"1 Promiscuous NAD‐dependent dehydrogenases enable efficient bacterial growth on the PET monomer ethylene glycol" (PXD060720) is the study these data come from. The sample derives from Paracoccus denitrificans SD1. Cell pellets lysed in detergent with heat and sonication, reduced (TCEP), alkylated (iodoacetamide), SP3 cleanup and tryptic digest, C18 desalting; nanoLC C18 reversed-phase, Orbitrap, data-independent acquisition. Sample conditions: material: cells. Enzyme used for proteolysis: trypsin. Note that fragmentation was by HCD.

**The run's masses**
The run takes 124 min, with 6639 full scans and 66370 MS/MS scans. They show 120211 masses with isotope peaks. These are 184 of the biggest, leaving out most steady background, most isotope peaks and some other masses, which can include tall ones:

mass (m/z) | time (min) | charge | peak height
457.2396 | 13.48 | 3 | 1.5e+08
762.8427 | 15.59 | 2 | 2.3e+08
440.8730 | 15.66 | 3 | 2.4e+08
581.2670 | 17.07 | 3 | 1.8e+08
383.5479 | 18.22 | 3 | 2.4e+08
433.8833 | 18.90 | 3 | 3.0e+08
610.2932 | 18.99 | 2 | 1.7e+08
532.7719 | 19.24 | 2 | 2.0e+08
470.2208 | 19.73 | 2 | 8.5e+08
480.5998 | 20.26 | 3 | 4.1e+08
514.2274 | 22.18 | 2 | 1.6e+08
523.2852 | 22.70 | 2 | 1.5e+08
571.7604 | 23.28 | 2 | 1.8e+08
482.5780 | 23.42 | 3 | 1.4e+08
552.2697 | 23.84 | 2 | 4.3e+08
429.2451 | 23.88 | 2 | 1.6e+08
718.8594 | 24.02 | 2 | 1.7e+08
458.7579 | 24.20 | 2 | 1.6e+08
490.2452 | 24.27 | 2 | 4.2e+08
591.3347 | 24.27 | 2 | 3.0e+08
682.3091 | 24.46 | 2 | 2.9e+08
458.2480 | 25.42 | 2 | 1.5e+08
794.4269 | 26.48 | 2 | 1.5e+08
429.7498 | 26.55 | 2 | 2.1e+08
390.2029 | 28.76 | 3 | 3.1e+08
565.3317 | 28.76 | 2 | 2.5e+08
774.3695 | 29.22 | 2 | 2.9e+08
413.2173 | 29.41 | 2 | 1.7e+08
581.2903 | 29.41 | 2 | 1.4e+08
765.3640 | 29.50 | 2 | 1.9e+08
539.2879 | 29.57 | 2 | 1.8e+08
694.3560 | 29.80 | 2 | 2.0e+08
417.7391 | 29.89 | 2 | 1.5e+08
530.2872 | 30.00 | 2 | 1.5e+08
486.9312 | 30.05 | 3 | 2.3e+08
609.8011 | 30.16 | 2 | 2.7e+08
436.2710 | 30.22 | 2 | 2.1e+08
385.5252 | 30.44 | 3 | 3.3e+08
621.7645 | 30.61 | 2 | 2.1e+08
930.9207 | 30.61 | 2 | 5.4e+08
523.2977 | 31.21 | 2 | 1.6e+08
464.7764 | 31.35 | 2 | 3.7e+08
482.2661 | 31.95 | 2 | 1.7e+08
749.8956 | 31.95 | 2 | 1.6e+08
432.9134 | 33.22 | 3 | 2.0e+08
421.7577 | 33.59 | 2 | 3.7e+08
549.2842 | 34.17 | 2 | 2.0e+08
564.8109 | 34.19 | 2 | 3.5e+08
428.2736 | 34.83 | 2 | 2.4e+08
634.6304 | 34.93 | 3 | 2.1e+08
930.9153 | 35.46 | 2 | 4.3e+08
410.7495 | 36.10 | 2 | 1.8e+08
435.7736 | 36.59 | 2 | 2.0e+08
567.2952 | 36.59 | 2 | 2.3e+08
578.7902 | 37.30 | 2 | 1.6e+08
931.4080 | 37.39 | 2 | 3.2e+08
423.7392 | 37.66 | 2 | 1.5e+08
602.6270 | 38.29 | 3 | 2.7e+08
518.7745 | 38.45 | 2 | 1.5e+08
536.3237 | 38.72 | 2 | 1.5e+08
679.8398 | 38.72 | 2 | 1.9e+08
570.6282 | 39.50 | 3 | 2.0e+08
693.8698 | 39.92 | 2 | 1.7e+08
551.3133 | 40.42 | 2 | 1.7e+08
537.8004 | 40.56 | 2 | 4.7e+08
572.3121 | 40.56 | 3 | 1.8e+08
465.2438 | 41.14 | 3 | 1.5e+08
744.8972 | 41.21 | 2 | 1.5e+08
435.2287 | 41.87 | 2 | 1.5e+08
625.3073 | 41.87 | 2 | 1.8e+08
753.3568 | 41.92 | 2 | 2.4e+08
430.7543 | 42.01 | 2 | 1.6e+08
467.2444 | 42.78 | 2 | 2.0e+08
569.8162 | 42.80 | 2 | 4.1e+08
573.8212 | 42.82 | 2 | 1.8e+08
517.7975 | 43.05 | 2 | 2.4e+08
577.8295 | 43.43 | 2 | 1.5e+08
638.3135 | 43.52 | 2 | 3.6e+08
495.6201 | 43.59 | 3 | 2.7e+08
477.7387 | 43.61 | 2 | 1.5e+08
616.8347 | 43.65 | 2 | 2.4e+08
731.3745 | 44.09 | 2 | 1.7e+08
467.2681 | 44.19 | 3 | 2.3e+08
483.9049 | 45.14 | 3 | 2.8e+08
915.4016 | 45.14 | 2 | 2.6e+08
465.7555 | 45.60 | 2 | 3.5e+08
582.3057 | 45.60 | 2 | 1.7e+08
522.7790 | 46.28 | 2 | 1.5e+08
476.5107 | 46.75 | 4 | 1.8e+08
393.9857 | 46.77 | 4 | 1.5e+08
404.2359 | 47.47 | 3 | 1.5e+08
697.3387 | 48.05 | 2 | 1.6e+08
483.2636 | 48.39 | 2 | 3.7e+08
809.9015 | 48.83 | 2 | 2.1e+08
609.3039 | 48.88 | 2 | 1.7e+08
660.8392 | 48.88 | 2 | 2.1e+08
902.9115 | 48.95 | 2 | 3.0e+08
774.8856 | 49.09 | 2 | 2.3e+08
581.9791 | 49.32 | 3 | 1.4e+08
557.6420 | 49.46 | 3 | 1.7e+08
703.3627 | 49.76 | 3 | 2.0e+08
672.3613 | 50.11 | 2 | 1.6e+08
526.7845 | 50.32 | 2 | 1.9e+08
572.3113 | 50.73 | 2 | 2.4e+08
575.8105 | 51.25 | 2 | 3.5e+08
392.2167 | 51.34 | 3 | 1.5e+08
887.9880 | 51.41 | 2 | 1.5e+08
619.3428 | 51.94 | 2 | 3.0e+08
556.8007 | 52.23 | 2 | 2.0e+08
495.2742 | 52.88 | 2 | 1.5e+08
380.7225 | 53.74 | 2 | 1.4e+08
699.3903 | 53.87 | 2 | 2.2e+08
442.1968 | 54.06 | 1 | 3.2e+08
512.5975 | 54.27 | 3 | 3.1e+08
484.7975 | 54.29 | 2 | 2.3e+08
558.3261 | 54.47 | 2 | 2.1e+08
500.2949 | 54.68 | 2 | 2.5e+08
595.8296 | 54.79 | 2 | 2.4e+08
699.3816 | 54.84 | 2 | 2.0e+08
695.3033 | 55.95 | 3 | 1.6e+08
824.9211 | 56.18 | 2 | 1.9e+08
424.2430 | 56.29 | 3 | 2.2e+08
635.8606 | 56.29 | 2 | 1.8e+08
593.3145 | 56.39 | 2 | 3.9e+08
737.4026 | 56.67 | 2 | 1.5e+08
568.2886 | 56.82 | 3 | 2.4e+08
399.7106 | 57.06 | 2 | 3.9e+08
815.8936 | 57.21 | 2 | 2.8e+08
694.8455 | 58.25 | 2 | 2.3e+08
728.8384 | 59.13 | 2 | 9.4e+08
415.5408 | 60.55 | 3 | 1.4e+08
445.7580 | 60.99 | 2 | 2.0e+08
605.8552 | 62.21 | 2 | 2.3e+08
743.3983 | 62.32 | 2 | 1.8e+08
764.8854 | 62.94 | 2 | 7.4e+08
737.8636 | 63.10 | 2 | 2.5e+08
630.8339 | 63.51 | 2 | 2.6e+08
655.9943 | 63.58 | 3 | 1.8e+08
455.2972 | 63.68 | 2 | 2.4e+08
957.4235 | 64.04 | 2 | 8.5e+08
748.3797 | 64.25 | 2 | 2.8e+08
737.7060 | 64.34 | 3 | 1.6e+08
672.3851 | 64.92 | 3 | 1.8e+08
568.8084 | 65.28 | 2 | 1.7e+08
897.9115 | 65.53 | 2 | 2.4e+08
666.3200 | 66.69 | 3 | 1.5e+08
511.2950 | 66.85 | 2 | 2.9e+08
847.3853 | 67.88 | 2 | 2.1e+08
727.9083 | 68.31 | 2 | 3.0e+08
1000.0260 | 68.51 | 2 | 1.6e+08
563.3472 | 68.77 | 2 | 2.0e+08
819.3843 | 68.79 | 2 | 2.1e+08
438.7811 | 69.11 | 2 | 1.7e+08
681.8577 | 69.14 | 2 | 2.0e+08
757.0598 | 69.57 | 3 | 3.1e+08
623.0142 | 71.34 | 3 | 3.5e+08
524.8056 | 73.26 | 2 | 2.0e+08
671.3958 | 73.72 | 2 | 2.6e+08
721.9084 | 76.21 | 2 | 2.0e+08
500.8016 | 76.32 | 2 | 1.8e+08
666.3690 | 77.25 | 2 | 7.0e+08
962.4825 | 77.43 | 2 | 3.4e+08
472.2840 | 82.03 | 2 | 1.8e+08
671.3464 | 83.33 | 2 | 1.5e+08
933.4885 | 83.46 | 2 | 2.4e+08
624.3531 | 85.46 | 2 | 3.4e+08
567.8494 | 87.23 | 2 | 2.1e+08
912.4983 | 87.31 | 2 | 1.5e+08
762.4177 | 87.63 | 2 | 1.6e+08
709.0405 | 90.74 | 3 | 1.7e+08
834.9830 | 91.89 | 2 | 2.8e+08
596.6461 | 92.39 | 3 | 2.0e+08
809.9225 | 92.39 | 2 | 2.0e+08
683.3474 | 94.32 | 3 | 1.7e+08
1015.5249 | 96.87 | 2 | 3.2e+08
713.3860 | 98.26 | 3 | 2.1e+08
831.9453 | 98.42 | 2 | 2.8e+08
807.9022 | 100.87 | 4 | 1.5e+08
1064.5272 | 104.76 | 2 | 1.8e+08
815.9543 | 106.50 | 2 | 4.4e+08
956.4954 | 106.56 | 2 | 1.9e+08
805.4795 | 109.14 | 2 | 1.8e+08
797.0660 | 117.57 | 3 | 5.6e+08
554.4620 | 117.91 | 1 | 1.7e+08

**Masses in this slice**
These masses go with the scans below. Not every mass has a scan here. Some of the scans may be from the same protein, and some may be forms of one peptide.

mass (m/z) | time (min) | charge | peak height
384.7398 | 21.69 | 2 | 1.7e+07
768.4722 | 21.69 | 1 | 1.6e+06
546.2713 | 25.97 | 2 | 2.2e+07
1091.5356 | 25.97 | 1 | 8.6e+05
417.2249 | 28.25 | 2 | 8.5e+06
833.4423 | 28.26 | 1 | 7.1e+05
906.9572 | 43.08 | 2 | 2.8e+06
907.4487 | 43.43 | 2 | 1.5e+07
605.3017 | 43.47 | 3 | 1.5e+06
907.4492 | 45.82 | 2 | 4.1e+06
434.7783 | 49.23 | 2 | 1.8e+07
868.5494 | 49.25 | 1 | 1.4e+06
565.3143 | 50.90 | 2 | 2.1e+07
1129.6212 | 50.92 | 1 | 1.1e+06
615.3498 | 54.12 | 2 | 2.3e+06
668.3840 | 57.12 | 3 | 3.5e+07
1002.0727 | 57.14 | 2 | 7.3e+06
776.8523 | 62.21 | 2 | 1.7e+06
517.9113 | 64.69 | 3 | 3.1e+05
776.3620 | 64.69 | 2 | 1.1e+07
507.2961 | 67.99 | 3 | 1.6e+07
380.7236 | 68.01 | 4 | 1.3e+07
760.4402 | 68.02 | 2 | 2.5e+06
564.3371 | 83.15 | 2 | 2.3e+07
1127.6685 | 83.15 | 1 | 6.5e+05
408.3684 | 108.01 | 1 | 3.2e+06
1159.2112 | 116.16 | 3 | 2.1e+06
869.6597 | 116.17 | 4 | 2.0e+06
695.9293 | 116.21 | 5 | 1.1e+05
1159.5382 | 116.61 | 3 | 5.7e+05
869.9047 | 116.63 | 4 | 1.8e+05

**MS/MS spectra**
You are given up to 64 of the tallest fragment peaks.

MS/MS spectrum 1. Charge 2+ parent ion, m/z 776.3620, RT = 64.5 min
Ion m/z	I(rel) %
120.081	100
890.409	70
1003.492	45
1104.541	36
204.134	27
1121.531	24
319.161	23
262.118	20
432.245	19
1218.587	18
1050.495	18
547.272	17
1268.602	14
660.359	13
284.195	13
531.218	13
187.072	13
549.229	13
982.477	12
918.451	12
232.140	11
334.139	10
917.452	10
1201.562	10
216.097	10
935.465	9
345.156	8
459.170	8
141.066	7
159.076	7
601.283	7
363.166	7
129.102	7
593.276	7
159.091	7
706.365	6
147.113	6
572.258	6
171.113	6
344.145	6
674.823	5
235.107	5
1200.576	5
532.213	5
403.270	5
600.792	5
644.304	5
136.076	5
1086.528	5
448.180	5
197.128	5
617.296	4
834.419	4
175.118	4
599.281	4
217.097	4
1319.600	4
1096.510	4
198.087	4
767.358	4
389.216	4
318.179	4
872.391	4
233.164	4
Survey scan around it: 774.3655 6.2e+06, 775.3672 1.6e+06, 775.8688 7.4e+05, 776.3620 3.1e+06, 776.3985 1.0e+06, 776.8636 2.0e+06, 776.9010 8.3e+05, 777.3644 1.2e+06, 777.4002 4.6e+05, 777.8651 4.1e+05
Peak assignments: 147.113 y1 +K; 204.134 y2 +G; 319.161 y3 +D; 432.245 y4 +L; 547.272 y5 +D; 660.359 y6 +L; 890.409 y8 +DD; 1003.492 y9 +I; 1104.541 y10 +T; 1218.587 y11 +N; 187.072 b2 +AD; 334.139 b3 +F; 448.180 b4 +N; 549.229 b5 +T; 129.102 y1-H2O; 872.391 y8-H2O; 1086.528 y10-H2O; 1200.576 y11-H2O; 1201.562 y11-NH3; 600.792 y11-H2O++; 601.283 y11-NH3++; 674.823 y12-NH3++; 531.218 b5-H2O; 644.304 b6-H2O; 159.076 a2; 767.358 precursor-H2O++; 198.087 NT-H2O internal; 216.097 NT internal; 262.118 FN internal; 344.145 IDD internal; 345.156 FNT-H2O internal; 363.166 FNT internal; 459.170 DDLD internal; 120.081 imm(F)
Top hit: ADFNTIDDLDLDGK (confidence 0.99)
Probable second peptide in the scan: LGLFADTQLSETEK, charge 2, m/z 776.40; its peaks: 171.113 b2; 284.195 b3; 593.276 y5; 706.365 y6; 834.419 y7; 935.465 y8; 1050.495 y9; 1121.531 y10; 1268.602 y11

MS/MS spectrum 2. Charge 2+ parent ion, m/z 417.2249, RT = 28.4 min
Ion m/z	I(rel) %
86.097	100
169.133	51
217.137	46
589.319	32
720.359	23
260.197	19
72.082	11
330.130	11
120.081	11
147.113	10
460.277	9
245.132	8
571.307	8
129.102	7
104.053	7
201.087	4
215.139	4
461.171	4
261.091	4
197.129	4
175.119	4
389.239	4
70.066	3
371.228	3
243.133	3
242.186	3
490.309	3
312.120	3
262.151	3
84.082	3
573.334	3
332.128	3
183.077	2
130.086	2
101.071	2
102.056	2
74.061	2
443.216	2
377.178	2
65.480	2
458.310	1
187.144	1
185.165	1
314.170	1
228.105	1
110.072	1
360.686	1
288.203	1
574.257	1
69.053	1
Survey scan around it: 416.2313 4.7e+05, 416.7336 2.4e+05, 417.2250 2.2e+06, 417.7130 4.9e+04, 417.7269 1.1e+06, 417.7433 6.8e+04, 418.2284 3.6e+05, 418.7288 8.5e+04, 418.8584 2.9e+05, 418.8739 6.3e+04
Peak assignments: 147.113 y1 +K; 260.197 y2 +L; 389.239 y3 +E; 460.277 y4 +A; 589.319 y5 +E; 720.359 y6 +M; 360.686 y6++; 245.132 b2 +LM; 574.257 b5 +EAE; 129.102 y1-H2O; 130.086 y1-NH3; 242.186 y2-H2O; 371.228 y3-H2O; 571.307 y5-H2O; 217.137 a2; 183.077 EA-H2O internal; 201.087 EA internal; 215.139 EL-CO internal; 243.133 EL internal; 261.091 ME internal; 312.120 EAE-H2O internal; 314.170 AEL internal; 330.130 EAE internal; 332.128 MEA internal; 443.216 EAEL internal; 461.171 MEAE internal; 84.082 imm(K-NH3); 86.097 imm(L/I); 102.056 imm(E); 104.053 imm(M)
Top hit: LMEAELK (confidence 0.99)

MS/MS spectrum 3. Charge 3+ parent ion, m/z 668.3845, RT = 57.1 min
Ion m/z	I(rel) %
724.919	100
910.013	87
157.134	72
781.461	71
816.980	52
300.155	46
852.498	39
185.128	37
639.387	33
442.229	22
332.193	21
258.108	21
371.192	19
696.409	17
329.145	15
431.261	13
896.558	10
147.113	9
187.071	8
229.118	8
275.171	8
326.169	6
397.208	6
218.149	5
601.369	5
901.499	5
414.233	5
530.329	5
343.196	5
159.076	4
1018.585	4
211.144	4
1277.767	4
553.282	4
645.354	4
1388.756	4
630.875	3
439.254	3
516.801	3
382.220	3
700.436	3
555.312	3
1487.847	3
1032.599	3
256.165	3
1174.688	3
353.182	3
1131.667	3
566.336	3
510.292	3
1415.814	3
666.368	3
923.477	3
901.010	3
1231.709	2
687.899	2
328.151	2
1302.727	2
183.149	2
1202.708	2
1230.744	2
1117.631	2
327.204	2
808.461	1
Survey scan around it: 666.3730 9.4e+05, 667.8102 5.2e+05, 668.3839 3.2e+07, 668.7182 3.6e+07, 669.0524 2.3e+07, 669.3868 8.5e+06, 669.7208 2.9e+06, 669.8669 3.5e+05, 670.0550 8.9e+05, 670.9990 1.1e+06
Peak assignments: 147.113 y1 +K; 218.149 y2 +A; 275.171 y3 +G; 332.193 y4 +G; 431.261 y5 +V; 530.329 y6 +V; 601.369 y7 +A; 700.436 y8 +V; 896.558 y10 +PV; 1277.767 y13 +PQR; 639.387 y13++; 696.409 y14++ +N; 724.919 y15++ +G; 781.461 y16++ +L; 816.980 y17++ +A; 852.498 y18++ +A; 910.013 y19++ +D; 185.128 b2 +AL; 300.155 b3 +D; 371.192 b4 +A; 442.229 b5 +A; 555.312 b6 +L; 414.233 y5-NH3; 630.875 y13-NH3++; 687.899 y14-NH3++; 808.461 y17-NH3++; 901.010 y19-H2O++; 901.499 y19-NH3++; 353.182 b4-H2O; 157.134 a2; 343.196 a4; 159.076 DA-CO internal; 187.071 DA internal; 229.118 LD internal; 256.165 AAL internal; 258.108 DAA internal; 327.204 AVVG internal; 382.220 PQR internal
Top hit: ALDAALGNPQRPVVAVVGGAK (confidence 0.99)

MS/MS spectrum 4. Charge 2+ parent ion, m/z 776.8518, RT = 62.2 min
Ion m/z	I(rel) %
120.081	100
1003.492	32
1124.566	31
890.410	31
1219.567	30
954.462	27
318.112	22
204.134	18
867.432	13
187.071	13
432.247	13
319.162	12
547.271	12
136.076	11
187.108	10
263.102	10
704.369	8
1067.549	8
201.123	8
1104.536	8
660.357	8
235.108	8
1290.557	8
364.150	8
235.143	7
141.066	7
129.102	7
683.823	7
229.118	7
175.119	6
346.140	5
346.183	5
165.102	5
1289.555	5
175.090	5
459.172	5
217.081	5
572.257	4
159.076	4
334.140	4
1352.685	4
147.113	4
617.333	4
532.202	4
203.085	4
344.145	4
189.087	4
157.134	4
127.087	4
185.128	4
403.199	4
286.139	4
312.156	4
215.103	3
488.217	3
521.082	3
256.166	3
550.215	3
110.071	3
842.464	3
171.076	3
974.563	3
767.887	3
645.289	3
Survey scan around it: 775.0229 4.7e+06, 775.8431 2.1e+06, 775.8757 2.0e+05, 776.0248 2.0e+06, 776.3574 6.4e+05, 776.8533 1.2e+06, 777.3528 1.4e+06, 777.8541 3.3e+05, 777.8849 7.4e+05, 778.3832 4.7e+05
Against scan 1, the neutral mass is about 0.98 Da heavier. Recurring here: scan 1's y2, y3, y4, y5, y6, y8, y9 and y10. Moved by the same mass: that scan's b5 to 550.215, y11 to 1219.567.
Peak assignments: 147.113 y1 +K; 204.134 y2 +G; 319.162 y3 +D; 432.247 y4 +L; 547.271 y5 +D; 660.357 y6 +L; 890.410 y8 +DD; 1003.492 y9 +I; 1104.536 y10 +T; 1219.567 y11 +N[Deamidated]; 683.823 y12++ +F; 187.071 b2 +AD; 334.140 b3 +F; 550.215 b5 +N[Deamidated]T; 129.102 y1-H2O; 187.108 y2-NH3; 532.202 b5-H2O; 645.289 b6-H2O; 159.076 a2; 189.087 N[Deamidated]T-CO internal; 201.123 ID-CO internal; 217.081 N[Deamidated]T internal; 229.118 ID internal; 235.108 DF-CO internal; 263.102 DF internal; 286.139 LDG internal; 344.145 IDD internal; 346.140 FN[Deamidated]T-H2O internal; 364.150 FN[Deamidated]T internal; 459.172 DDLD internal; 120.081 imm(F)
Top hit: ADFN[Deamidated]TIDDLDLDGK (confidence 0.99)

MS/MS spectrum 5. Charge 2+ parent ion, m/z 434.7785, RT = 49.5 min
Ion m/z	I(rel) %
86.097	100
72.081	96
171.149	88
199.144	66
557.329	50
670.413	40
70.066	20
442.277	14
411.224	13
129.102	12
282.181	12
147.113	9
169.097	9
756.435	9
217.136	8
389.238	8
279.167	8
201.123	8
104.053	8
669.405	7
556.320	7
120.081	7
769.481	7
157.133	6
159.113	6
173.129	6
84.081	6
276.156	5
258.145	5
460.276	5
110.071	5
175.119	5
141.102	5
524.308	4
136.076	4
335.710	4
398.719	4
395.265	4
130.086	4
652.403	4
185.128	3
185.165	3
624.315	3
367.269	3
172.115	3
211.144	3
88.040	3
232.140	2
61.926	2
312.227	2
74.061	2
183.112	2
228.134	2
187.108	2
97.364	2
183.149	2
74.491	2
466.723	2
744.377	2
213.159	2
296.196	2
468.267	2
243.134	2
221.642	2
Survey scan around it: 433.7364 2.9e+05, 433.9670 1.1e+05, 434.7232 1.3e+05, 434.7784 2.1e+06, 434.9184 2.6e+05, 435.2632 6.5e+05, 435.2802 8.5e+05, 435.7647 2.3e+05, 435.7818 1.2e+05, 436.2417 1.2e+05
Peak assignments: 147.113 y1 +K; 276.156 y2 +E; 389.238 y3 +L; 460.276 y4 +A; 557.329 y5 +P; 279.167 y5++; 670.413 y6 +L; 335.710 y6++; 769.481 y7 +V; 199.144 b2 +VV; 312.227 b3 +L; 129.102 y1-H2O; 130.086 y1-NH3; 258.145 y2-H2O; 652.403 y6-H2O; 171.149 a2; 141.102 PA-CO internal; 157.133 AL-CO internal; 169.097 PA internal; 183.149 LP-CO internal; 185.128 AL internal; 185.165 VL-CO internal; 211.144 LP internal; 213.159 VL internal; 243.134 LE internal; 282.181 LPA internal; 395.265 LPAL internal; 411.224 PALE internal; 70.066 imm(P); 72.081 imm(V); 84.081 imm(K-NH3); 86.097 imm(L/I)
Top hit: VVLPALEK (confidence 0.99)

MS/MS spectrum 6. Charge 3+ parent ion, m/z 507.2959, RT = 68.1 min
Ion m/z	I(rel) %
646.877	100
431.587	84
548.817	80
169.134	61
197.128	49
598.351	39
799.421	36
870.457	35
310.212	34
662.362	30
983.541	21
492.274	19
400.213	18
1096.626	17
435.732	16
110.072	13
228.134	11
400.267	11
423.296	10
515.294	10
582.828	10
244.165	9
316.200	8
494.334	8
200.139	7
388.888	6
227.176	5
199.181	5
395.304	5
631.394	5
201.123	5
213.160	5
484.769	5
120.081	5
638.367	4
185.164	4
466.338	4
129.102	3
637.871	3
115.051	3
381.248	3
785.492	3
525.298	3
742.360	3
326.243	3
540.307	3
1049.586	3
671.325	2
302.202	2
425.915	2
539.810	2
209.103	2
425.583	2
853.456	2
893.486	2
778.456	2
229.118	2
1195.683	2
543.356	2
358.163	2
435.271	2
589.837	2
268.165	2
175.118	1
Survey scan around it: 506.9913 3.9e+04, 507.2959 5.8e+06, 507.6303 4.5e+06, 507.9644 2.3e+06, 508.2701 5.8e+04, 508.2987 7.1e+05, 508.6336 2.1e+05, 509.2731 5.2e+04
Peak assignments: 244.165 y2 +PK; 400.267 y3 +R; 515.294 y4 +D; 662.362 y5 +F; 799.421 y6 +H; 400.213 y6++; 870.457 y7 +A; 435.732 y7++; 983.541 y8 +L; 492.274 y8++; 1096.626 y9 +L; 548.817 y9++; 598.351 y10++ +V; 646.877 y11++ +P; 431.587 y11+++; 115.051 b2 +GG; 228.134 b3 +I; 129.102 y1-H2O; 539.810 y9-H2O++; 540.307 y9-NH3++; 589.837 y10-NH3++; 637.871 y11-H2O++; 638.367 y11-NH3++; 200.139 a3; 169.134 PV-CO internal; 185.164 VL-CO internal; 197.128 PV internal; 199.181 LL-CO internal; 209.103 AH internal; 213.160 VL internal; 227.176 LL internal; 268.165 GIP internal; 310.212 IPV internal; 326.243 VLL internal; 423.296 IPVL internal; 435.271 LLAH internal; 494.334 PVLLA internal; 631.394 PVLLAH internal; 110.072 imm(H); 120.081 imm(F)
Top hit: GGIPVLLAHFDRPK (confidence 0.99)

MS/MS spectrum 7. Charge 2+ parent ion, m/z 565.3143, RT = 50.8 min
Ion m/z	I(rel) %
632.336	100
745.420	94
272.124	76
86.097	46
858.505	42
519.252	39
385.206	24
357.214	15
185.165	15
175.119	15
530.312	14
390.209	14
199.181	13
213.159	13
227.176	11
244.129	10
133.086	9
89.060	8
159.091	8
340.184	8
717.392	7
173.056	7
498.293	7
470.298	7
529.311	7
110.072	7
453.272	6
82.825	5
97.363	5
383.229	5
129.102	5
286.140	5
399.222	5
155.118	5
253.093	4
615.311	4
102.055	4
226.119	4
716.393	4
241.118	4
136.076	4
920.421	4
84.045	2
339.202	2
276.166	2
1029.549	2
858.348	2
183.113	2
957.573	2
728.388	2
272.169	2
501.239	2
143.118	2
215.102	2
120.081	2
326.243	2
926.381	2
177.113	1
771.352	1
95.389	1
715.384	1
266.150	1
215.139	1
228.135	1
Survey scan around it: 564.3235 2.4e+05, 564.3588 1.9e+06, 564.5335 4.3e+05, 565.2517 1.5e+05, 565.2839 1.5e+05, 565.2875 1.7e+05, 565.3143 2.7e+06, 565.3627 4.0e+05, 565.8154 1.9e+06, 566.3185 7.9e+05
Peak assignments: 175.119 y1 +R; 276.166 y2 +T; 390.209 y3 +N; 519.252 y4 +E; 632.336 y5 +L; 745.420 y6 +L; 858.505 y7 +L; 957.573 y8 +V; 173.056 b2 +GD; 272.124 b3 +V; 385.206 b4 +L; 498.293 b5 +L; 501.239 y4-H2O; 615.311 y5-NH3; 728.388 y6-NH3; 244.129 a3; 357.214 a4; 470.298 a5; 185.165 VL-CO internal; 199.181 LL-CO internal; 213.159 VL internal; 215.102 DV internal; 227.176 LL internal; 326.243 VLL internal; 84.045 imm(E-H2O); 86.097 imm(L/I); 102.055 imm(E)
Top hit: GDVLLLENTR (confidence 0.99)

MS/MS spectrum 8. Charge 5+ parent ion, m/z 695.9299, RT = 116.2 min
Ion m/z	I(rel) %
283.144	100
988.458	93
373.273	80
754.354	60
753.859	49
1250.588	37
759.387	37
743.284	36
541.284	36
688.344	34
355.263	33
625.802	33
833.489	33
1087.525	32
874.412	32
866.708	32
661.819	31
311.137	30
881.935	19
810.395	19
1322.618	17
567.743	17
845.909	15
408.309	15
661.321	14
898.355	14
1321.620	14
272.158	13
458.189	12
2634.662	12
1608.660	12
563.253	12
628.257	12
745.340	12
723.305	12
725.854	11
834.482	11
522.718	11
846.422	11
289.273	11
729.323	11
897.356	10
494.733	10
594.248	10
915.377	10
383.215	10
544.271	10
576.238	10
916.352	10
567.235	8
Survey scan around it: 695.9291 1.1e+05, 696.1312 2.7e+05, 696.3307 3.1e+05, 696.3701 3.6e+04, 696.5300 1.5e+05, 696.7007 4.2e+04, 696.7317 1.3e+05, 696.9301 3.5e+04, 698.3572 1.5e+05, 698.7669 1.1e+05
Peak assignments: 383.215 y3 +AHR; 541.284 y5 +SA; 688.344 y6 +F; 759.387 y7 +A; 874.412 y8 +D; 988.458 y9 +N; 494.733 y9++; 1087.525 y10 +V; 544.271 y10++; 1250.588 y11 +Y; 625.802 y11++; 1321.620 y12 +A; 661.321 y12++; 753.859 y14++ +GQ; 810.395 y15++ +L; 845.909 y16++ +A; 311.137 b2 +FY; 594.248 b5 +PGE; 723.305 b6 +E; 745.340 y14-NH3++; 576.238 b5-H2O; 283.144 a2; 272.158 ASL internal; 628.257 PGEETN internal; 754.354 y14++ isotope; 1322.618 y12 isotope
Top hit: FYPGEETNDATFAASLAALGQAYVNDAFSAAHR (confidence 0.90)

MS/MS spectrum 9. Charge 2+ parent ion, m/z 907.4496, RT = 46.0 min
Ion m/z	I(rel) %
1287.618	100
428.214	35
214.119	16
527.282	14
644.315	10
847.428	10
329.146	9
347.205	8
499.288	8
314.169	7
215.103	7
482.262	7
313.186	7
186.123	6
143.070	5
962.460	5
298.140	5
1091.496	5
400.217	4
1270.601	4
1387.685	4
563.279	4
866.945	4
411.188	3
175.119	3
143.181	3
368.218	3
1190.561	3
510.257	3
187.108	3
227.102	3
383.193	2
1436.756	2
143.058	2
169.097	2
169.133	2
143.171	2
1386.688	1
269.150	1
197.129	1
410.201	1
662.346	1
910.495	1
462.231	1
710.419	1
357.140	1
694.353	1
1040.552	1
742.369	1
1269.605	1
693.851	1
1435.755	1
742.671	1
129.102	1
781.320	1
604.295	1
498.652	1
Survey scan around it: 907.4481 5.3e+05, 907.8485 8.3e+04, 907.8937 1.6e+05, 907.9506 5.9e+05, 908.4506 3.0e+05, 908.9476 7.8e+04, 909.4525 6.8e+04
Peak assignments: 175.119 y1 +R; 347.205 y3 +AT; 462.231 y4 +D; 563.279 y5 +T; 662.346 y6 +V; 847.428 y8 +GQ; 962.460 y9 +N[Deamidated]; 1091.496 y10 +E; 1190.561 y11 +V; 1287.618 y12 +P; 644.315 y12++; 1386.688 y13 +V; 693.851 y13++; 215.103 b2 +VD; 314.169 b3 +V; 428.214 b4 +N; 527.282 b5 +V; 1269.605 y12-H2O; 1270.601 y12-NH3; 410.201 b4-H2O; 411.188 b4-NH3; 510.257 b5-NH3; 187.108 a2; 400.217 a4; 499.288 a5; 169.133 VP-CO internal; 186.123 VN-CO internal; 197.129 VP internal; 214.119 VN internal; 313.186 VNV internal; 329.146 DVN internal; 694.353 y13++ isotope
Top hit: VDVNVPVEN[Deamidated]GQVTDATR (confidence 0.99)

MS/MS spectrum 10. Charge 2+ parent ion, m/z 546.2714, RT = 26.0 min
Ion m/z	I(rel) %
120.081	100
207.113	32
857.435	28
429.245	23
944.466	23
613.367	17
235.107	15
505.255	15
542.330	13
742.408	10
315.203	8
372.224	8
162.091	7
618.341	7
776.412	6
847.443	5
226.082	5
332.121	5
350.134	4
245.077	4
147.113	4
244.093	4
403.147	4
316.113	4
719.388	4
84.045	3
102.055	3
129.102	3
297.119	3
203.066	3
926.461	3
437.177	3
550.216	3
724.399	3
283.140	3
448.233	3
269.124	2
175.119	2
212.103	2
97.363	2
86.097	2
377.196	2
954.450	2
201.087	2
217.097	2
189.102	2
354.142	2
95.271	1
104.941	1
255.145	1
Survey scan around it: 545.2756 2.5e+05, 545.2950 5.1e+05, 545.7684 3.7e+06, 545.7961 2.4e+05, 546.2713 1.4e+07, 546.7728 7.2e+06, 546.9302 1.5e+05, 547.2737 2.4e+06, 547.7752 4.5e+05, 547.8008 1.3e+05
Peak assignments: 147.113 y1 +K; 315.203 y3 +PA; 372.224 y4 +G; 429.245 y5 +G; 542.330 y6 +I; 613.367 y7 +A; 742.408 y8 +E; 857.435 y9 +D; 944.466 y10 +S; 235.107 b2 +FS; 350.134 b3 +D; 550.216 b5 +EA; 129.102 y1-H2O; 724.399 y8-H2O; 926.461 y10-H2O; 217.097 b2-H2O; 332.121 b3-H2O; 207.113 a2; 201.087 EA internal; 203.066 SD internal; 212.103 GGP internal; 245.077 DE internal; 283.140 GGPA internal; 316.113 DEA internal; 403.147 SDEA internal; 84.045 imm(E-H2O); 86.097 imm(L/I); 102.055 imm(E); 120.081 imm(F)
Top hit: FSDEAIGGPAK (confidence 0.99)

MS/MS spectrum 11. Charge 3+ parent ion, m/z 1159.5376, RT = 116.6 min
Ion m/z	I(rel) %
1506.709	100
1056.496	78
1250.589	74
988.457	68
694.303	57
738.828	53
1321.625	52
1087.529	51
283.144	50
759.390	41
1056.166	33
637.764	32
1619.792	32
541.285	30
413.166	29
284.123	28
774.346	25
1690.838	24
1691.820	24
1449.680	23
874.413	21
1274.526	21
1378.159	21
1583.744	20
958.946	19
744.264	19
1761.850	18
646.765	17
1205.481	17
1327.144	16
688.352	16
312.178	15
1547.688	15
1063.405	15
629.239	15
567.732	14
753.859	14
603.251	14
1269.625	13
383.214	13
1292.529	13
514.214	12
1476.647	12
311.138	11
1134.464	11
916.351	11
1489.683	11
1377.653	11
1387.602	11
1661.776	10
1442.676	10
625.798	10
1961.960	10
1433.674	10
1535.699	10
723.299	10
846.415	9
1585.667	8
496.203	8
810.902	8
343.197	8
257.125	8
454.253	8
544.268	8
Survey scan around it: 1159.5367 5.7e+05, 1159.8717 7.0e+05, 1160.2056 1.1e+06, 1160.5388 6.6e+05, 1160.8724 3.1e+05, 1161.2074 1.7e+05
Against scan 8, the neutral mass is about 0.98 Da heavier. Recurring here: that scan's y8, y9, y10, y10++, y11, y11++, y12 and y14++.
Peak assignments: 312.178 y2 +HR; 383.214 y3 +A; 454.253 y4 +A; 541.285 y5 +S; 688.352 y6 +F; 759.390 y7 +A; 874.413 y8 +D; 988.457 y9 +N; 1087.529 y10 +V; 544.268 y10++; 1250.589 y11 +Y; 625.798 y11++; 1321.625 y12 +A; 1449.680 y13 +Q; 1506.709 y14 +G; 753.859 y14++; 1619.792 y15 +L; 1690.838 y16 +A; 1761.850 y17 +A; 1961.960 y19 +SL; 1269.625 y25++; 1327.144 y26++ +N[Deamidated]; 1377.653 y27++ +T; 1583.744 y31++; 1056.166 y31+++; 311.138 b2 +FY; 723.299 b6; 1489.683 y14-NH3; 1433.674 y28-NH3++; 283.144 a2; 257.125 GQA internal; 284.123 PGE internal; 343.197 AASL internal; 413.166 PGEE internal; 514.214 PGEET internal; 629.239 PGEETN[Deamidated] internal; 1056.496 y31+++ isotope; 1378.159 y27++ isotope
Top hit: FYPGEETN[Deamidated]DATFAASLAALGQAYVNDAFSAAHR (confidence 0.98)

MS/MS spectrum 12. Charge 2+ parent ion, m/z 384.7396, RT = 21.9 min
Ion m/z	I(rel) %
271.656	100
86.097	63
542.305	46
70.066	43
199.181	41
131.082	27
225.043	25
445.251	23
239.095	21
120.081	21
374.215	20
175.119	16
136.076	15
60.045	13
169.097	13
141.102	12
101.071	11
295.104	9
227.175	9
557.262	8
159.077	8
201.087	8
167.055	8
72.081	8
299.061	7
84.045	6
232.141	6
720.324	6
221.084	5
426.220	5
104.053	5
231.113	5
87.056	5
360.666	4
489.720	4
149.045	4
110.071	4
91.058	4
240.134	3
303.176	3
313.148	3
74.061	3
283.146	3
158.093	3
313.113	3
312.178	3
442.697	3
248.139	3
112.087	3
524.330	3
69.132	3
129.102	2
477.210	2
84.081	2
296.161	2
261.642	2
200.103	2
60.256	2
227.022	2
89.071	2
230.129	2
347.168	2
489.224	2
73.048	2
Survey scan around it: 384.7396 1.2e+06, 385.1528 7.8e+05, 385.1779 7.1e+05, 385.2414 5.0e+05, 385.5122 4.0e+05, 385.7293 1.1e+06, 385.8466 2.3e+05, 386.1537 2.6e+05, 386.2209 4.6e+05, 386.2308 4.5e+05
Peak assignments: 175.119 y1 +R; 232.141 y2 +G; 303.176 y3 +A; 374.215 y4 +A; 445.251 y5 +A; 542.305 y6 +P; 271.656 y6++; 227.175 b2 +LL; 158.093 y1-NH3; 199.181 a2; 141.102 PA-CO internal; 169.097 PA internal; 200.103 AAG internal; 240.134 PAA internal; 70.066 imm(P); 86.097 imm(L/I); 112.087 imm(R-NH3)
Top hit: LLPAAAGR (confidence 0.99)

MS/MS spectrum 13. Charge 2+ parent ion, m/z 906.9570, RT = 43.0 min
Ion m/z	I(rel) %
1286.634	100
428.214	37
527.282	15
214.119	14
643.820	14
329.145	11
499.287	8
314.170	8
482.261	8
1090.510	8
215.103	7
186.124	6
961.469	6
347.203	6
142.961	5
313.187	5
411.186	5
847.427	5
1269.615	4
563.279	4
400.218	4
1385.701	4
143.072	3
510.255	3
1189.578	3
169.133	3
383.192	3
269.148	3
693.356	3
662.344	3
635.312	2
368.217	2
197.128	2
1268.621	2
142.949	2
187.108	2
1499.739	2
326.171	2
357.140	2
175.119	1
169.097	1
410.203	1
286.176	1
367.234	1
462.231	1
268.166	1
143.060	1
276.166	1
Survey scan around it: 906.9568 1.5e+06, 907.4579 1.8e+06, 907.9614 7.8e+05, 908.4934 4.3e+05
Relative to scan 9, this peptide measures about 0.99 Da lighter. Recurring here: scan 9's b4, b5, y1, y3, y4, y5, y6 and y8. Shifted by that mass, divided by the ion's charge: that scan's y9 to 961.469, y10 to 1090.510, y11 to 1189.578, y12 to 1286.634, y12++ to 643.820.
Peak assignments: 175.119 y1 +R; 276.166 y2 +T; 347.203 y3 +A; 462.231 y4 +D; 563.279 y5 +T; 662.344 y6 +V; 847.427 y8 +GQ; 961.469 y9 +N; 1090.510 y10 +E; 1189.578 y11 +V; 1286.634 y12 +P; 643.820 y12++; 1385.701 y13 +V; 693.356 y13++; 1499.739 y14 +N; 215.103 b2 +VD; 314.170 b3 +V; 428.214 b4 +N; 527.282 b5 +V; 1268.621 y12-H2O; 1269.615 y12-NH3; 635.312 y12-NH3++; 410.203 b4-H2O; 411.186 b4-NH3; 510.255 b5-NH3; 187.108 a2; 286.176 a3; 400.218 a4; 499.287 a5; 169.133 VP-CO internal; 186.124 VN-CO internal; 197.128 VP internal; 214.119 VN internal; 313.187 VNV internal; 326.171 PVE internal; 329.145 DVN internal
Top hit: VDVNVPVENGQVTDATR (confidence 0.99)

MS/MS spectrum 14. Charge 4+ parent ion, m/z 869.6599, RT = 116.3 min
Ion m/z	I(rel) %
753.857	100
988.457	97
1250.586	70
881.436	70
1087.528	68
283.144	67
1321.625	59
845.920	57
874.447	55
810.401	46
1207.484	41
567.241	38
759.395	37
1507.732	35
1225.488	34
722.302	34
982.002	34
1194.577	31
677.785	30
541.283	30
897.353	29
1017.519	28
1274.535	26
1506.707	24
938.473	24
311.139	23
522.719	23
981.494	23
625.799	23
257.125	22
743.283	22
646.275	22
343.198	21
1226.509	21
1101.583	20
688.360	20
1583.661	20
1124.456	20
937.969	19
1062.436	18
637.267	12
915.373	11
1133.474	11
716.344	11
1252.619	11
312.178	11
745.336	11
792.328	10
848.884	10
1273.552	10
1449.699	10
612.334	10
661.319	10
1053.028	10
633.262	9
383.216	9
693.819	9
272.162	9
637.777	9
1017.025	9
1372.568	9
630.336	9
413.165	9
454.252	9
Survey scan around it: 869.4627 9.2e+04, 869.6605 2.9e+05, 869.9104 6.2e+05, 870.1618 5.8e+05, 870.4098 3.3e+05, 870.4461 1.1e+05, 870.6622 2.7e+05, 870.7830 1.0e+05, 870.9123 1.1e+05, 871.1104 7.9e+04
Same neutral mass as scan 8, in a different charge state and at about the same time. Recurring here: that scan's y10, y11, y11++, y12, y12++, y14++, y15++ and y16++.
Peak assignments: 312.178 y2 +HR; 383.216 y3 +A; 454.252 y4 +A; 541.283 y5 +S; 688.360 y6 +F; 759.395 y7 +A; 988.457 y9 +ND; 1087.528 y10 +V; 1250.586 y11 +Y; 625.799 y11++; 1321.625 y12 +A; 661.319 y12++; 1449.699 y13 +Q; 1506.707 y14 +G; 753.857 y14++; 810.401 y15++ +L; 845.920 y16++ +A; 881.436 y17++ +A; 937.969 y18++ +L; 981.494 y19++ +S; 1017.025 y20++ +A; 311.139 b2 +FY; 1124.456 b10; 1225.488 b11 +T; 1372.568 b12 +F; 716.344 y13-H2O++; 745.336 y14-NH3++; 1207.484 b11-H2O; 1583.661 b15-H2O; 283.144 a2; 257.125 GQA internal; 272.162 ASL internal; 343.198 AASL internal; 413.165 PGEE internal; 938.473 y18++ isotope; 982.002 y19++ isotope
Top hit: FYPGEETNDATFAASLAALGQAYVNDAFSAAHR (confidence 0.99)

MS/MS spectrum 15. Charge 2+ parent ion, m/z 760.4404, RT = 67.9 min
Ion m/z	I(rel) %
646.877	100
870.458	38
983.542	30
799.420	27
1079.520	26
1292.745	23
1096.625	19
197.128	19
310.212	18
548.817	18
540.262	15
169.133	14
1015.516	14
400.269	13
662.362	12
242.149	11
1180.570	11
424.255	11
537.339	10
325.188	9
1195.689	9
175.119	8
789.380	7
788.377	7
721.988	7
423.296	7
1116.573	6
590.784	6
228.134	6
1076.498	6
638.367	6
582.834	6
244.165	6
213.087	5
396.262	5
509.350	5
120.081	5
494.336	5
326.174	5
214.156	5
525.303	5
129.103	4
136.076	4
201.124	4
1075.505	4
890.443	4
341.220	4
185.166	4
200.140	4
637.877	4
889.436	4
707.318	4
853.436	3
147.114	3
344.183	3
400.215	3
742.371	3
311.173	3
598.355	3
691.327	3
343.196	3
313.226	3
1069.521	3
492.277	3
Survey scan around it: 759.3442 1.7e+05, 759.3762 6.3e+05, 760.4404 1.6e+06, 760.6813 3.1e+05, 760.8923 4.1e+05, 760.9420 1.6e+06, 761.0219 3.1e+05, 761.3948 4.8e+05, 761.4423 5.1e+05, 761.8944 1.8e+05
The same neutral mass as scan 6, in a different charge state and at about the same time. Recurring here: that scan's y6, y7, y8, y8++, y9, y9++, y10++ and y11++.
Peak assignments: 147.114 y1 +K; 244.165 y2 +P; 400.269 y3 +R; 662.362 y5 +FD; 799.420 y6 +H; 870.458 y7 +A; 983.542 y8 +L; 492.277 y8++; 1096.625 y9 +L; 548.817 y9++; 1195.689 y10 +V; 598.355 y10++; 1292.745 y11 +P; 646.877 y11++; 228.134 b3 +GGI; 325.188 b4 +P; 424.255 b5 +V; 537.339 b6 +L; 129.103 y1-H2O; 853.436 y7-NH3; 637.877 y11-H2O++; 638.367 y11-NH3++; 200.140 a3; 396.262 a5; 169.133 PV-CO internal; 197.128 PV internal; 310.212 IPV internal; 423.296 IPVL internal; 494.336 PVLLA internal; 120.081 imm(F)
Top hit: GGIPVLLAHFDRPK (confidence 0.99)

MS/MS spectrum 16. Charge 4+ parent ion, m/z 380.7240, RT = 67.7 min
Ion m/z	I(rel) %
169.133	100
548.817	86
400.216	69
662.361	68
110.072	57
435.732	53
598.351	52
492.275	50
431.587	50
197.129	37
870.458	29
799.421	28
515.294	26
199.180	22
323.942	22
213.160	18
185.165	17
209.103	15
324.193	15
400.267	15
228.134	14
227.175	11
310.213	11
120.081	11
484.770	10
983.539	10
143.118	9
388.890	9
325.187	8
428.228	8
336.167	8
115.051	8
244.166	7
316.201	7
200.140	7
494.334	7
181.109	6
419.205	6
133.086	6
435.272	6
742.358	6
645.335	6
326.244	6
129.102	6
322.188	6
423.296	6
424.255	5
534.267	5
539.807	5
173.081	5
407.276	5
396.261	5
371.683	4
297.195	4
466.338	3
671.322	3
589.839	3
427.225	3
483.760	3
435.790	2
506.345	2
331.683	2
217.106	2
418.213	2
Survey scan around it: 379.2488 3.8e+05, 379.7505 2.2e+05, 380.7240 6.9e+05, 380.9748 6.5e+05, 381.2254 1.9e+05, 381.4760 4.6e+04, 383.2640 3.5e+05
The same neutral mass as scan 15, at another charge and at about the same time. The peaks in common include that scan's y3, y5, y6, y7, y8, y8++, y9++ and y10++.
Peak assignments: 244.166 y2 +PK; 400.267 y3 +R; 515.294 y4 +D; 662.361 y5 +F; 331.683 y5++; 799.421 y6 +H; 400.216 y6++; 870.458 y7 +A; 435.732 y7++; 983.539 y8 +L; 492.275 y8++; 548.817 y9++ +L; 598.351 y10++ +V; 431.587 y11+++ +P; 323.942 y11++++; 115.051 b2 +GG; 228.134 b3 +I; 325.187 b4 +P; 424.255 b5 +V; 129.102 y1-H2O; 645.335 y5-NH3; 483.760 y8-NH3++; 539.807 y9-H2O++; 589.839 y10-NH3++; 200.140 a3; 396.261 a5; 169.133 PV-CO internal; 181.109 AH-CO internal; 185.165 VL-CO internal; 197.129 PV internal; 199.180 LL-CO internal; 209.103 AH internal; 213.160 VL internal; 227.175 LL internal; 310.213 IPV internal; 322.188 LAH internal; 326.244 VLL internal; 419.205 FDR internal; 423.296 IPVL internal; 435.272 LLAH internal; 494.334 PVLLA internal; 110.072 imm(H); 120.081 imm(F); 324.193 y11++++ isotope
Top hit: GGIPVLLAHFDRPK (confidence 0.99)

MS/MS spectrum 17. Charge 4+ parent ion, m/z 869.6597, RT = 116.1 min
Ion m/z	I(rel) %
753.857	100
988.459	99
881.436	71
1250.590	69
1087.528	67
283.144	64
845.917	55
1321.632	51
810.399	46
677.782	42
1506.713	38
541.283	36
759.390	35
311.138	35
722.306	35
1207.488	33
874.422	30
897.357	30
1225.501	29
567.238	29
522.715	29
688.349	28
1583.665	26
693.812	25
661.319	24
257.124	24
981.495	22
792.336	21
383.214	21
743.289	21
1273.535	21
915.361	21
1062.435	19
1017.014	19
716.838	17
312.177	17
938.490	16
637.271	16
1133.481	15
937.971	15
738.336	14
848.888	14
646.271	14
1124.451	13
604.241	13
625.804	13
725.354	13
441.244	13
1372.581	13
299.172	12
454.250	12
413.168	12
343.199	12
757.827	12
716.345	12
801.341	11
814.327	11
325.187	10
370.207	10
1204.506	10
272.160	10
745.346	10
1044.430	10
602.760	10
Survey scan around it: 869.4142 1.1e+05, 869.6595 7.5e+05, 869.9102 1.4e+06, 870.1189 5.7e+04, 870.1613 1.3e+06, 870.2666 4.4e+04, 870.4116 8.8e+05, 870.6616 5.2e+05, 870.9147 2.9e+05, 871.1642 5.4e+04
Same precursor as scan 14 and at about the same time. Shared peaks include that scan's y14, y14++, y15++, y16++, y17++, y18++, y19++ and y20++.
Peak assignments: 312.177 y2 +HR; 383.214 y3 +A; 454.250 y4 +A; 541.283 y5 +S; 688.349 y6 +F; 759.390 y7 +A; 874.422 y8 +D; 988.459 y9 +N; 1087.528 y10 +V; 1250.590 y11 +Y; 625.804 y11++; 1321.632 y12 +A; 661.319 y12++; 725.354 y13++ +Q; 1506.713 y14 +G; 753.857 y14++; 810.399 y15++ +L; 845.917 y16++ +A; 881.436 y17++ +A; 937.971 y18++ +L; 981.495 y19++ +S; 1017.014 y20++ +A; 311.138 b2 +FY; 1124.451 b10; 1225.501 b11 +T; 1372.581 b12 +F; 716.345 y13-H2O++; 716.838 y13-NH3++; 745.346 y14-NH3++; 1207.488 b11-H2O; 1583.665 b15-H2O; 283.144 a2; 257.124 GQA internal; 272.160 ASL internal; 299.172 LGQ internal; 343.199 AASL internal; 370.207 ALGQ internal; 413.168 PGEE internal
Top hit: FYPGEETNDATFAASLAALGQAYVNDAFSAAHR (confidence 0.99)

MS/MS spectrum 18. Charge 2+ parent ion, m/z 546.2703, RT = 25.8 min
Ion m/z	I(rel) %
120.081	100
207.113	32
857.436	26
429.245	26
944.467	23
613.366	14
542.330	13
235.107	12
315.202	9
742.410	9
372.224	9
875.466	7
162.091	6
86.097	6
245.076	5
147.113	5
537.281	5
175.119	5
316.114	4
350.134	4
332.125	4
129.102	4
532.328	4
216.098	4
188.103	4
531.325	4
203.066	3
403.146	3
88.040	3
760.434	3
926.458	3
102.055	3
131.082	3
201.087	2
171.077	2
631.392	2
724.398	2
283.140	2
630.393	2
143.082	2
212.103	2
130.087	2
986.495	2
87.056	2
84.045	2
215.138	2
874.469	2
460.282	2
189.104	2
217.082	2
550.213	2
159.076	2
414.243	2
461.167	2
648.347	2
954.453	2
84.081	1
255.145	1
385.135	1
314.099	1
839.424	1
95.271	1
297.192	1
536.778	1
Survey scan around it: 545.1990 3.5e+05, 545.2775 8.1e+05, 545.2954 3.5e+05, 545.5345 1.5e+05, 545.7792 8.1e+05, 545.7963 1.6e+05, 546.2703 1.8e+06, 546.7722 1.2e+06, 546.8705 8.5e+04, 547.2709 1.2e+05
Same precursor as scan 10 and at about the same time. Recurring here: that scan's y3, y4, y5, y6, y7, y8, y9 and y10.
Peak assignments: 147.113 y1 +K; 315.202 y3 +PA; 372.224 y4 +G; 429.245 y5 +G; 542.330 y6 +I; 613.366 y7 +A; 742.410 y8 +E; 857.436 y9 +D; 944.467 y10 +S; 235.107 b2 +FS; 350.134 b3 +D; 550.213 b5 +EA; 129.102 y1-H2O; 130.087 y1-NH3; 297.192 y3-H2O; 724.398 y8-H2O; 839.424 y9-H2O; 926.458 y10-H2O; 332.125 b3-H2O; 461.167 b4-H2O; 207.113 a2; 201.087 EA internal; 203.066 SD internal; 212.103 GGP internal; 217.082 DE-CO internal; 245.076 DE internal; 283.140 GGPA internal; 316.114 DEA internal; 403.146 SDEA internal; 84.045 imm(E-H2O); 84.081 imm(K-NH3); 86.097 imm(L/I); 88.040 imm(D); 102.055 imm(E); 120.081 imm(F)
Top hit: FSDEAIGGPAK (confidence 0.99)

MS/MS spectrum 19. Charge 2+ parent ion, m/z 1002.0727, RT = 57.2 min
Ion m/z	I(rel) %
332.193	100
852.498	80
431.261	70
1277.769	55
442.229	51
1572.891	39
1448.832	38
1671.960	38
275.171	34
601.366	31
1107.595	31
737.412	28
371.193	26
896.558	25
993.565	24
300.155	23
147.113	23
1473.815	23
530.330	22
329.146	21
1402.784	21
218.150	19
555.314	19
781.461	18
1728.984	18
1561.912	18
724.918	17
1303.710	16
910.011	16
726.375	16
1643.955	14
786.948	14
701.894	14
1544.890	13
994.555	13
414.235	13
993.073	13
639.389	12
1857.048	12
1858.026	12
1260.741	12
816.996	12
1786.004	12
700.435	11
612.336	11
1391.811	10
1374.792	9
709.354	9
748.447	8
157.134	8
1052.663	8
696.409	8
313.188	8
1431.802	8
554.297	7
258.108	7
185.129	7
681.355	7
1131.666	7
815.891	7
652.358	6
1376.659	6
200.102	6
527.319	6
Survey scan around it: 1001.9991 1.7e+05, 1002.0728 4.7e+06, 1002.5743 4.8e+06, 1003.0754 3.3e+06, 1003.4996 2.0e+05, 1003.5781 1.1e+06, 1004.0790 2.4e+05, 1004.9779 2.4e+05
Same neutral mass as scan 3, at another charge and at about the same time. The peaks in common include that scan's y10, y13, y13++, y14++, y15++, y16++, y18++ and y19++.
Peak assignments: 147.113 y1 +K; 218.150 y2 +A; 275.171 y3 +G; 332.193 y4 +G; 431.261 y5 +V; 530.330 y6 +V; 601.366 y7 +A; 700.435 y8 +V; 896.558 y10 +PV; 1052.663 y11 +R; 1277.769 y13 +PQ; 639.389 y13++; 1391.811 y14 +N; 696.409 y14++; 1448.832 y15 +G; 724.918 y15++; 1561.912 y16 +L; 781.461 y16++; 852.498 y18++ +AA; 910.011 y19++ +D; 185.129 b2 +AL; 300.155 b3 +D; 371.193 b4 +A; 442.229 b5 +A; 555.314 b6 +L; 612.336 b7 +G; 726.375 b8 +N; 1107.595 b11 +PQR; 554.297 b11++; 1303.710 b13 +PV; 652.358 b13++; 1402.784 b14 +V; 701.894 b14++; 1473.815 b15 +A; 737.412 b15++; 1572.891 b16 +V; 786.948 b16++; 1671.960 b17 +V; 1728.984 b18 +G; 1786.004 b19 +G; 1857.048 b20 +A; 414.235 y5-NH3; 1260.741 y13-NH3; 1374.792 y14-NH3; 1431.802 y15-NH3; 1544.890 y16-NH3; 709.354 b8-NH3; 157.134 a2; 527.319 a6; 1643.955 a17; 993.073 precursor-H2O++; 993.565 precursor-NH3++; 258.108 DAA internal; 313.188 AALG internal
Top hit: ALDAALGNPQRPVVAVVGGAK (confidence 0.99)

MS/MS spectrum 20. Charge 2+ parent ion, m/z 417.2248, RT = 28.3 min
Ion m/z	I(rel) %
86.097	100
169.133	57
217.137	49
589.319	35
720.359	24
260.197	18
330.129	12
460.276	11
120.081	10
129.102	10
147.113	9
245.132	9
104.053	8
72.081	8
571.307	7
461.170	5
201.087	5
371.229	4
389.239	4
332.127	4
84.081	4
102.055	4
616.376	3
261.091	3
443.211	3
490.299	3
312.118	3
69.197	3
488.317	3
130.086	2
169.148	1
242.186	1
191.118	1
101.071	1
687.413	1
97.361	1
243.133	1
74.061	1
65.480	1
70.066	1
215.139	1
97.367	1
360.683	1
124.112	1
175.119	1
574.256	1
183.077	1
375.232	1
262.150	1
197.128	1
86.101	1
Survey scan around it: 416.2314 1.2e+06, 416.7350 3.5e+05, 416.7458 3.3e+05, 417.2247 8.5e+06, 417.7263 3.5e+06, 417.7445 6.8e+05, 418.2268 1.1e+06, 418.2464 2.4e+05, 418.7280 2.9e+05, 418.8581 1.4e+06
Same precursor as scan 2 and at about the same time. Recurring here: scan 2's b5, y1, y2, y3, y4, y5, y6 and y6++.
Peak assignments: 147.113 y1 +K; 260.197 y2 +L; 389.239 y3 +E; 460.276 y4 +A; 589.319 y5 +E; 720.359 y6 +M; 360.683 y6++; 245.132 b2 +LM; 574.256 b5 +EAE; 129.102 y1-H2O; 130.086 y1-NH3; 242.186 y2-H2O; 371.229 y3-H2O; 571.307 y5-H2O; 217.137 a2; 183.077 EA-H2O internal; 201.087 EA internal; 215.139 EL-CO internal; 243.133 EL internal; 261.091 ME internal; 312.118 EAE-H2O internal; 330.129 EAE internal; 332.127 MEA internal; 443.211 EAEL internal; 461.170 MEAE internal; 84.081 imm(K-NH3); 86.097 imm(L/I); 102.055 imm(E); 104.053 imm(M)
Top hit: LMEAELK (confidence 0.99)

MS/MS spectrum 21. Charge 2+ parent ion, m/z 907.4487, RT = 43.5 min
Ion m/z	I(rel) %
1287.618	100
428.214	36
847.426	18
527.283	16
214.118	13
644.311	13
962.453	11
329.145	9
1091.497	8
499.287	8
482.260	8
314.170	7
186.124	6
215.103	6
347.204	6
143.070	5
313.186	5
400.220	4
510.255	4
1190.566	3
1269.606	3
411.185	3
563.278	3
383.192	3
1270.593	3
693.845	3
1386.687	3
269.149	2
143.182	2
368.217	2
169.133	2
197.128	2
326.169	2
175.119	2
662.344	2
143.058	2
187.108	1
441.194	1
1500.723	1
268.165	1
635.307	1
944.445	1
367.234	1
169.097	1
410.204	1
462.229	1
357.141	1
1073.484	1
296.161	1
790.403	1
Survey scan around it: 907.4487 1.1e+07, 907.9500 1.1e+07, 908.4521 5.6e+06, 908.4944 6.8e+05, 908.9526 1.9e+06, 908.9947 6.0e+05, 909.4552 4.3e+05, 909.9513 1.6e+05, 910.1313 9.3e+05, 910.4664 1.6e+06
Same precursor as scan 9, but 2 min earlier. Shared peaks include scan 9's y8, y9, y10, y11, y12, y12++, y13 and y13++.
Peak assignments: 175.119 y1 +R; 347.204 y3 +AT; 462.229 y4 +D; 563.278 y5 +T; 662.344 y6 +V; 790.403 y7 +Q; 847.426 y8 +G; 962.453 y9 +N[Deamidated]; 1091.497 y10 +E; 1190.566 y11 +V; 1287.618 y12 +P; 644.311 y12++; 1386.687 y13 +V; 693.845 y13++; 1500.723 y14 +N; 215.103 b2 +VD; 314.170 b3 +V; 428.214 b4 +N; 527.283 b5 +V; 944.445 y9-H2O; 1073.484 y10-H2O; 1269.606 y12-H2O; 1270.593 y12-NH3; 635.307 y12-H2O++; 296.161 b3-H2O; 410.204 b4-H2O; 411.185 b4-NH3; 510.255 b5-NH3; 187.108 a2; 400.220 a4; 499.287 a5; 169.133 VP-CO internal; 186.124 VN-CO internal; 197.128 VP internal; 214.118 VN internal; 313.186 VNV internal; 326.169 PVE internal; 329.145 DVN internal
Top hit: VDVNVPVEN[Deamidated]GQVTDATR (confidence 0.99)

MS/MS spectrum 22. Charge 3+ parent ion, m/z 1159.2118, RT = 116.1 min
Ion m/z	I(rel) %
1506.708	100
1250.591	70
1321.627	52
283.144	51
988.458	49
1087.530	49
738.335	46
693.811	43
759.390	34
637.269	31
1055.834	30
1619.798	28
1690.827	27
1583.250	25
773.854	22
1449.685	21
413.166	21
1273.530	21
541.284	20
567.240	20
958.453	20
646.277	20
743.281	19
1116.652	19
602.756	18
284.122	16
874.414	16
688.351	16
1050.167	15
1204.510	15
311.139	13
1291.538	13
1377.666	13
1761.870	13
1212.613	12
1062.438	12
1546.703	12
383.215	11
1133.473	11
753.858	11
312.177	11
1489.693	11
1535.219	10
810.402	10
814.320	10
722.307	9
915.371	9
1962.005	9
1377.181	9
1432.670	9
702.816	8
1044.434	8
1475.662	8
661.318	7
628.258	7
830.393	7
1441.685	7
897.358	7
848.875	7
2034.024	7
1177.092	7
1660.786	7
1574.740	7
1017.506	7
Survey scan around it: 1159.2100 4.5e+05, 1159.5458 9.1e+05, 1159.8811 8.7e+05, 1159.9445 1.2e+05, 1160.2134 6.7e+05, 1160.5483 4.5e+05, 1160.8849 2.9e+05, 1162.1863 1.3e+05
Same neutral mass as scan 8, in a different charge state and at about the same time. Recurring here: scan 8's y8, y9, y10, y11, y12, y12++, y14++ and y15++.
Peak assignments: 312.177 y2 +HR; 383.215 y3 +A; 541.284 y5 +SA; 688.351 y6 +F; 759.390 y7 +A; 874.414 y8 +D; 988.458 y9 +N; 1087.530 y10 +V; 1250.591 y11 +Y; 1321.627 y12 +A; 661.318 y12++; 1449.685 y13 +Q; 1506.708 y14 +G; 753.858 y14++; 1619.798 y15 +L; 810.402 y15++; 1690.827 y16 +A; 1761.870 y17 +A; 1441.685 y28++; 1583.250 y31++ +PGE; 1055.834 y31+++; 311.139 b2 +FY; 1432.670 y13-NH3; 1489.693 y14-NH3; 1574.740 y31-NH3++; 283.144 a2; 284.122 PGE internal; 413.166 PGEE internal; 628.258 PGEETN internal
Top hit: FYPGEETNDATFAASLAALGQAYVNDAFSAAHR (confidence 0.99)

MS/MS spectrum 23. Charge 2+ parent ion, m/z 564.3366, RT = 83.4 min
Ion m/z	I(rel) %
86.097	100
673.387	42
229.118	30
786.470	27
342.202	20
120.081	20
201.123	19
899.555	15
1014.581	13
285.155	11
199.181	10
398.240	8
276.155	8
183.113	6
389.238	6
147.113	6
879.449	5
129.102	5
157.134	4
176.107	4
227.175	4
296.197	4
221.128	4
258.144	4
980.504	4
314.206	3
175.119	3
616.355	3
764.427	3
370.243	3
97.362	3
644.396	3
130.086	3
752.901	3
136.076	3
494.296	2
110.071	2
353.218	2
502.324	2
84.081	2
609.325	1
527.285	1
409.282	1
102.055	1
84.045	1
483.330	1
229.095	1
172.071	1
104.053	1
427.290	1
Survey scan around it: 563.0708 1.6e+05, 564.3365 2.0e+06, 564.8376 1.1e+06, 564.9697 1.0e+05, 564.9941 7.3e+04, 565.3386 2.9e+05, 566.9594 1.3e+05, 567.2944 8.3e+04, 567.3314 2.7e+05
Peak assignments: 147.113 y1 +K; 276.155 y2 +E; 389.238 y3 +I; 502.324 y4 +L; 673.387 y6 +GN; 786.470 y7 +L; 899.555 y8 +L; 1014.581 y9 +D; 229.118 b2 +LD; 342.202 b3 +L; 129.102 y1-H2O; 130.086 y1-NH3; 258.144 y2-H2O; 494.296 b5-H2O; 609.325 b6-NH3; 201.123 a2; 314.206 a3; 172.071 GN internal; 199.181 LL-CO internal; 227.175 LL internal; 285.155 LGN internal; 398.240 LLGN internal; 84.045 imm(E-H2O); 84.081 imm(K-NH3); 86.097 imm(L/I); 102.055 imm(E)
Top hit: LDLLGNLIEK (confidence 0.99)

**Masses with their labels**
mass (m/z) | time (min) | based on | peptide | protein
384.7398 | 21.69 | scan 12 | LLPAAAGR | pgk
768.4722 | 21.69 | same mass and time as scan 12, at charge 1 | LLPAAAGR | pgk
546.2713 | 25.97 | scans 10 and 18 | FSDEAIGGPAK | pgk
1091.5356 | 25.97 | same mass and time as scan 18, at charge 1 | FSDEAIGGPAK | pgk
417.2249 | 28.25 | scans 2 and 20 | LMEAELK | pgk
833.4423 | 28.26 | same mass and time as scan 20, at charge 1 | LMEAELK | pgk
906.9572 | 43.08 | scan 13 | VDVNVPVENGQVTDATR | pgk
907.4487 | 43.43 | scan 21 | VDVNVPVEN[Deamidated]GQVTDATR | pgk
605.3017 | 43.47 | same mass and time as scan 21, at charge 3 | VDVNVPVEN[Deamidated]GQVTDATR | pgk
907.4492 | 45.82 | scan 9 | VDVNVPVEN[Deamidated]GQVTDATR | pgk
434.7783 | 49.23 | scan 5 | VVLPALEK | pgk
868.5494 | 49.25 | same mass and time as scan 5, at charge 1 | VVLPALEK | pgk
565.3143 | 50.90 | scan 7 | GDVLLLENTR | pgk
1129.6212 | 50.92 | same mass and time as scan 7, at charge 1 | GDVLLLENTR | pgk
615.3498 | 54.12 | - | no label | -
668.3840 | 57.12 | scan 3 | ALDAALGNPQRPVVAVVGGAK | pgk
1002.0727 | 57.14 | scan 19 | ALDAALGNPQRPVVAVVGGAK | pgk
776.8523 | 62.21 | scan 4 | ADFN[Deamidated]TIDDLDLDGK | pgk
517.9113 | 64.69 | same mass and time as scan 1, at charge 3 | ADFNTIDDLDLDGK | pgk
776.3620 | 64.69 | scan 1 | ADFNTIDDLDLDGK | pgk
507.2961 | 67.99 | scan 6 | GGIPVLLAHFDRPK | pgk
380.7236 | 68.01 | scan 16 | GGIPVLLAHFDRPK | pgk
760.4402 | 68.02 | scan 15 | GGIPVLLAHFDRPK | pgk
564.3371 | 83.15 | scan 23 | LDLLGNLIEK | pgk
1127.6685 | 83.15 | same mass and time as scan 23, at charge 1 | LDLLGNLIEK | pgk
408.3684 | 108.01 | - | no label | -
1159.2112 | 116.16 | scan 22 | FYPGEETNDATFAASLAALGQAYVNDAFSAAHR | pgk
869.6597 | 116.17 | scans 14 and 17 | FYPGEETNDATFAASLAALGQAYVNDAFSAAHR | pgk
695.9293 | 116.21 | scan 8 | FYPGEETNDATFAASLAALGQAYVNDAFSAAHR | pgk
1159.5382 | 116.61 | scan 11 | FYPGEETN[Deamidated]DATFAASLAALGQAYVNDAFSAAHR | pgk
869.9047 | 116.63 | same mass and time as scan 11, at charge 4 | FYPGEETN[Deamidated]DATFAASLAALGQAYVNDAFSAAHR | pgk

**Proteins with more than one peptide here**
- Scans 1, 2, 3, 4, 5, 6, 7, 8, 9, 10, 11, 12, 13, 14, 15, 16, 17, 18, 19, 20, 21, 22 and 23: 11 peptides of Phosphoglycerate kinase (pgk, A1B3B8). These scans cover residues 2-15, 21-37, 52-65, 76-83, 91-101, 110-152, 163-198 and 203-212 of its 398 residues.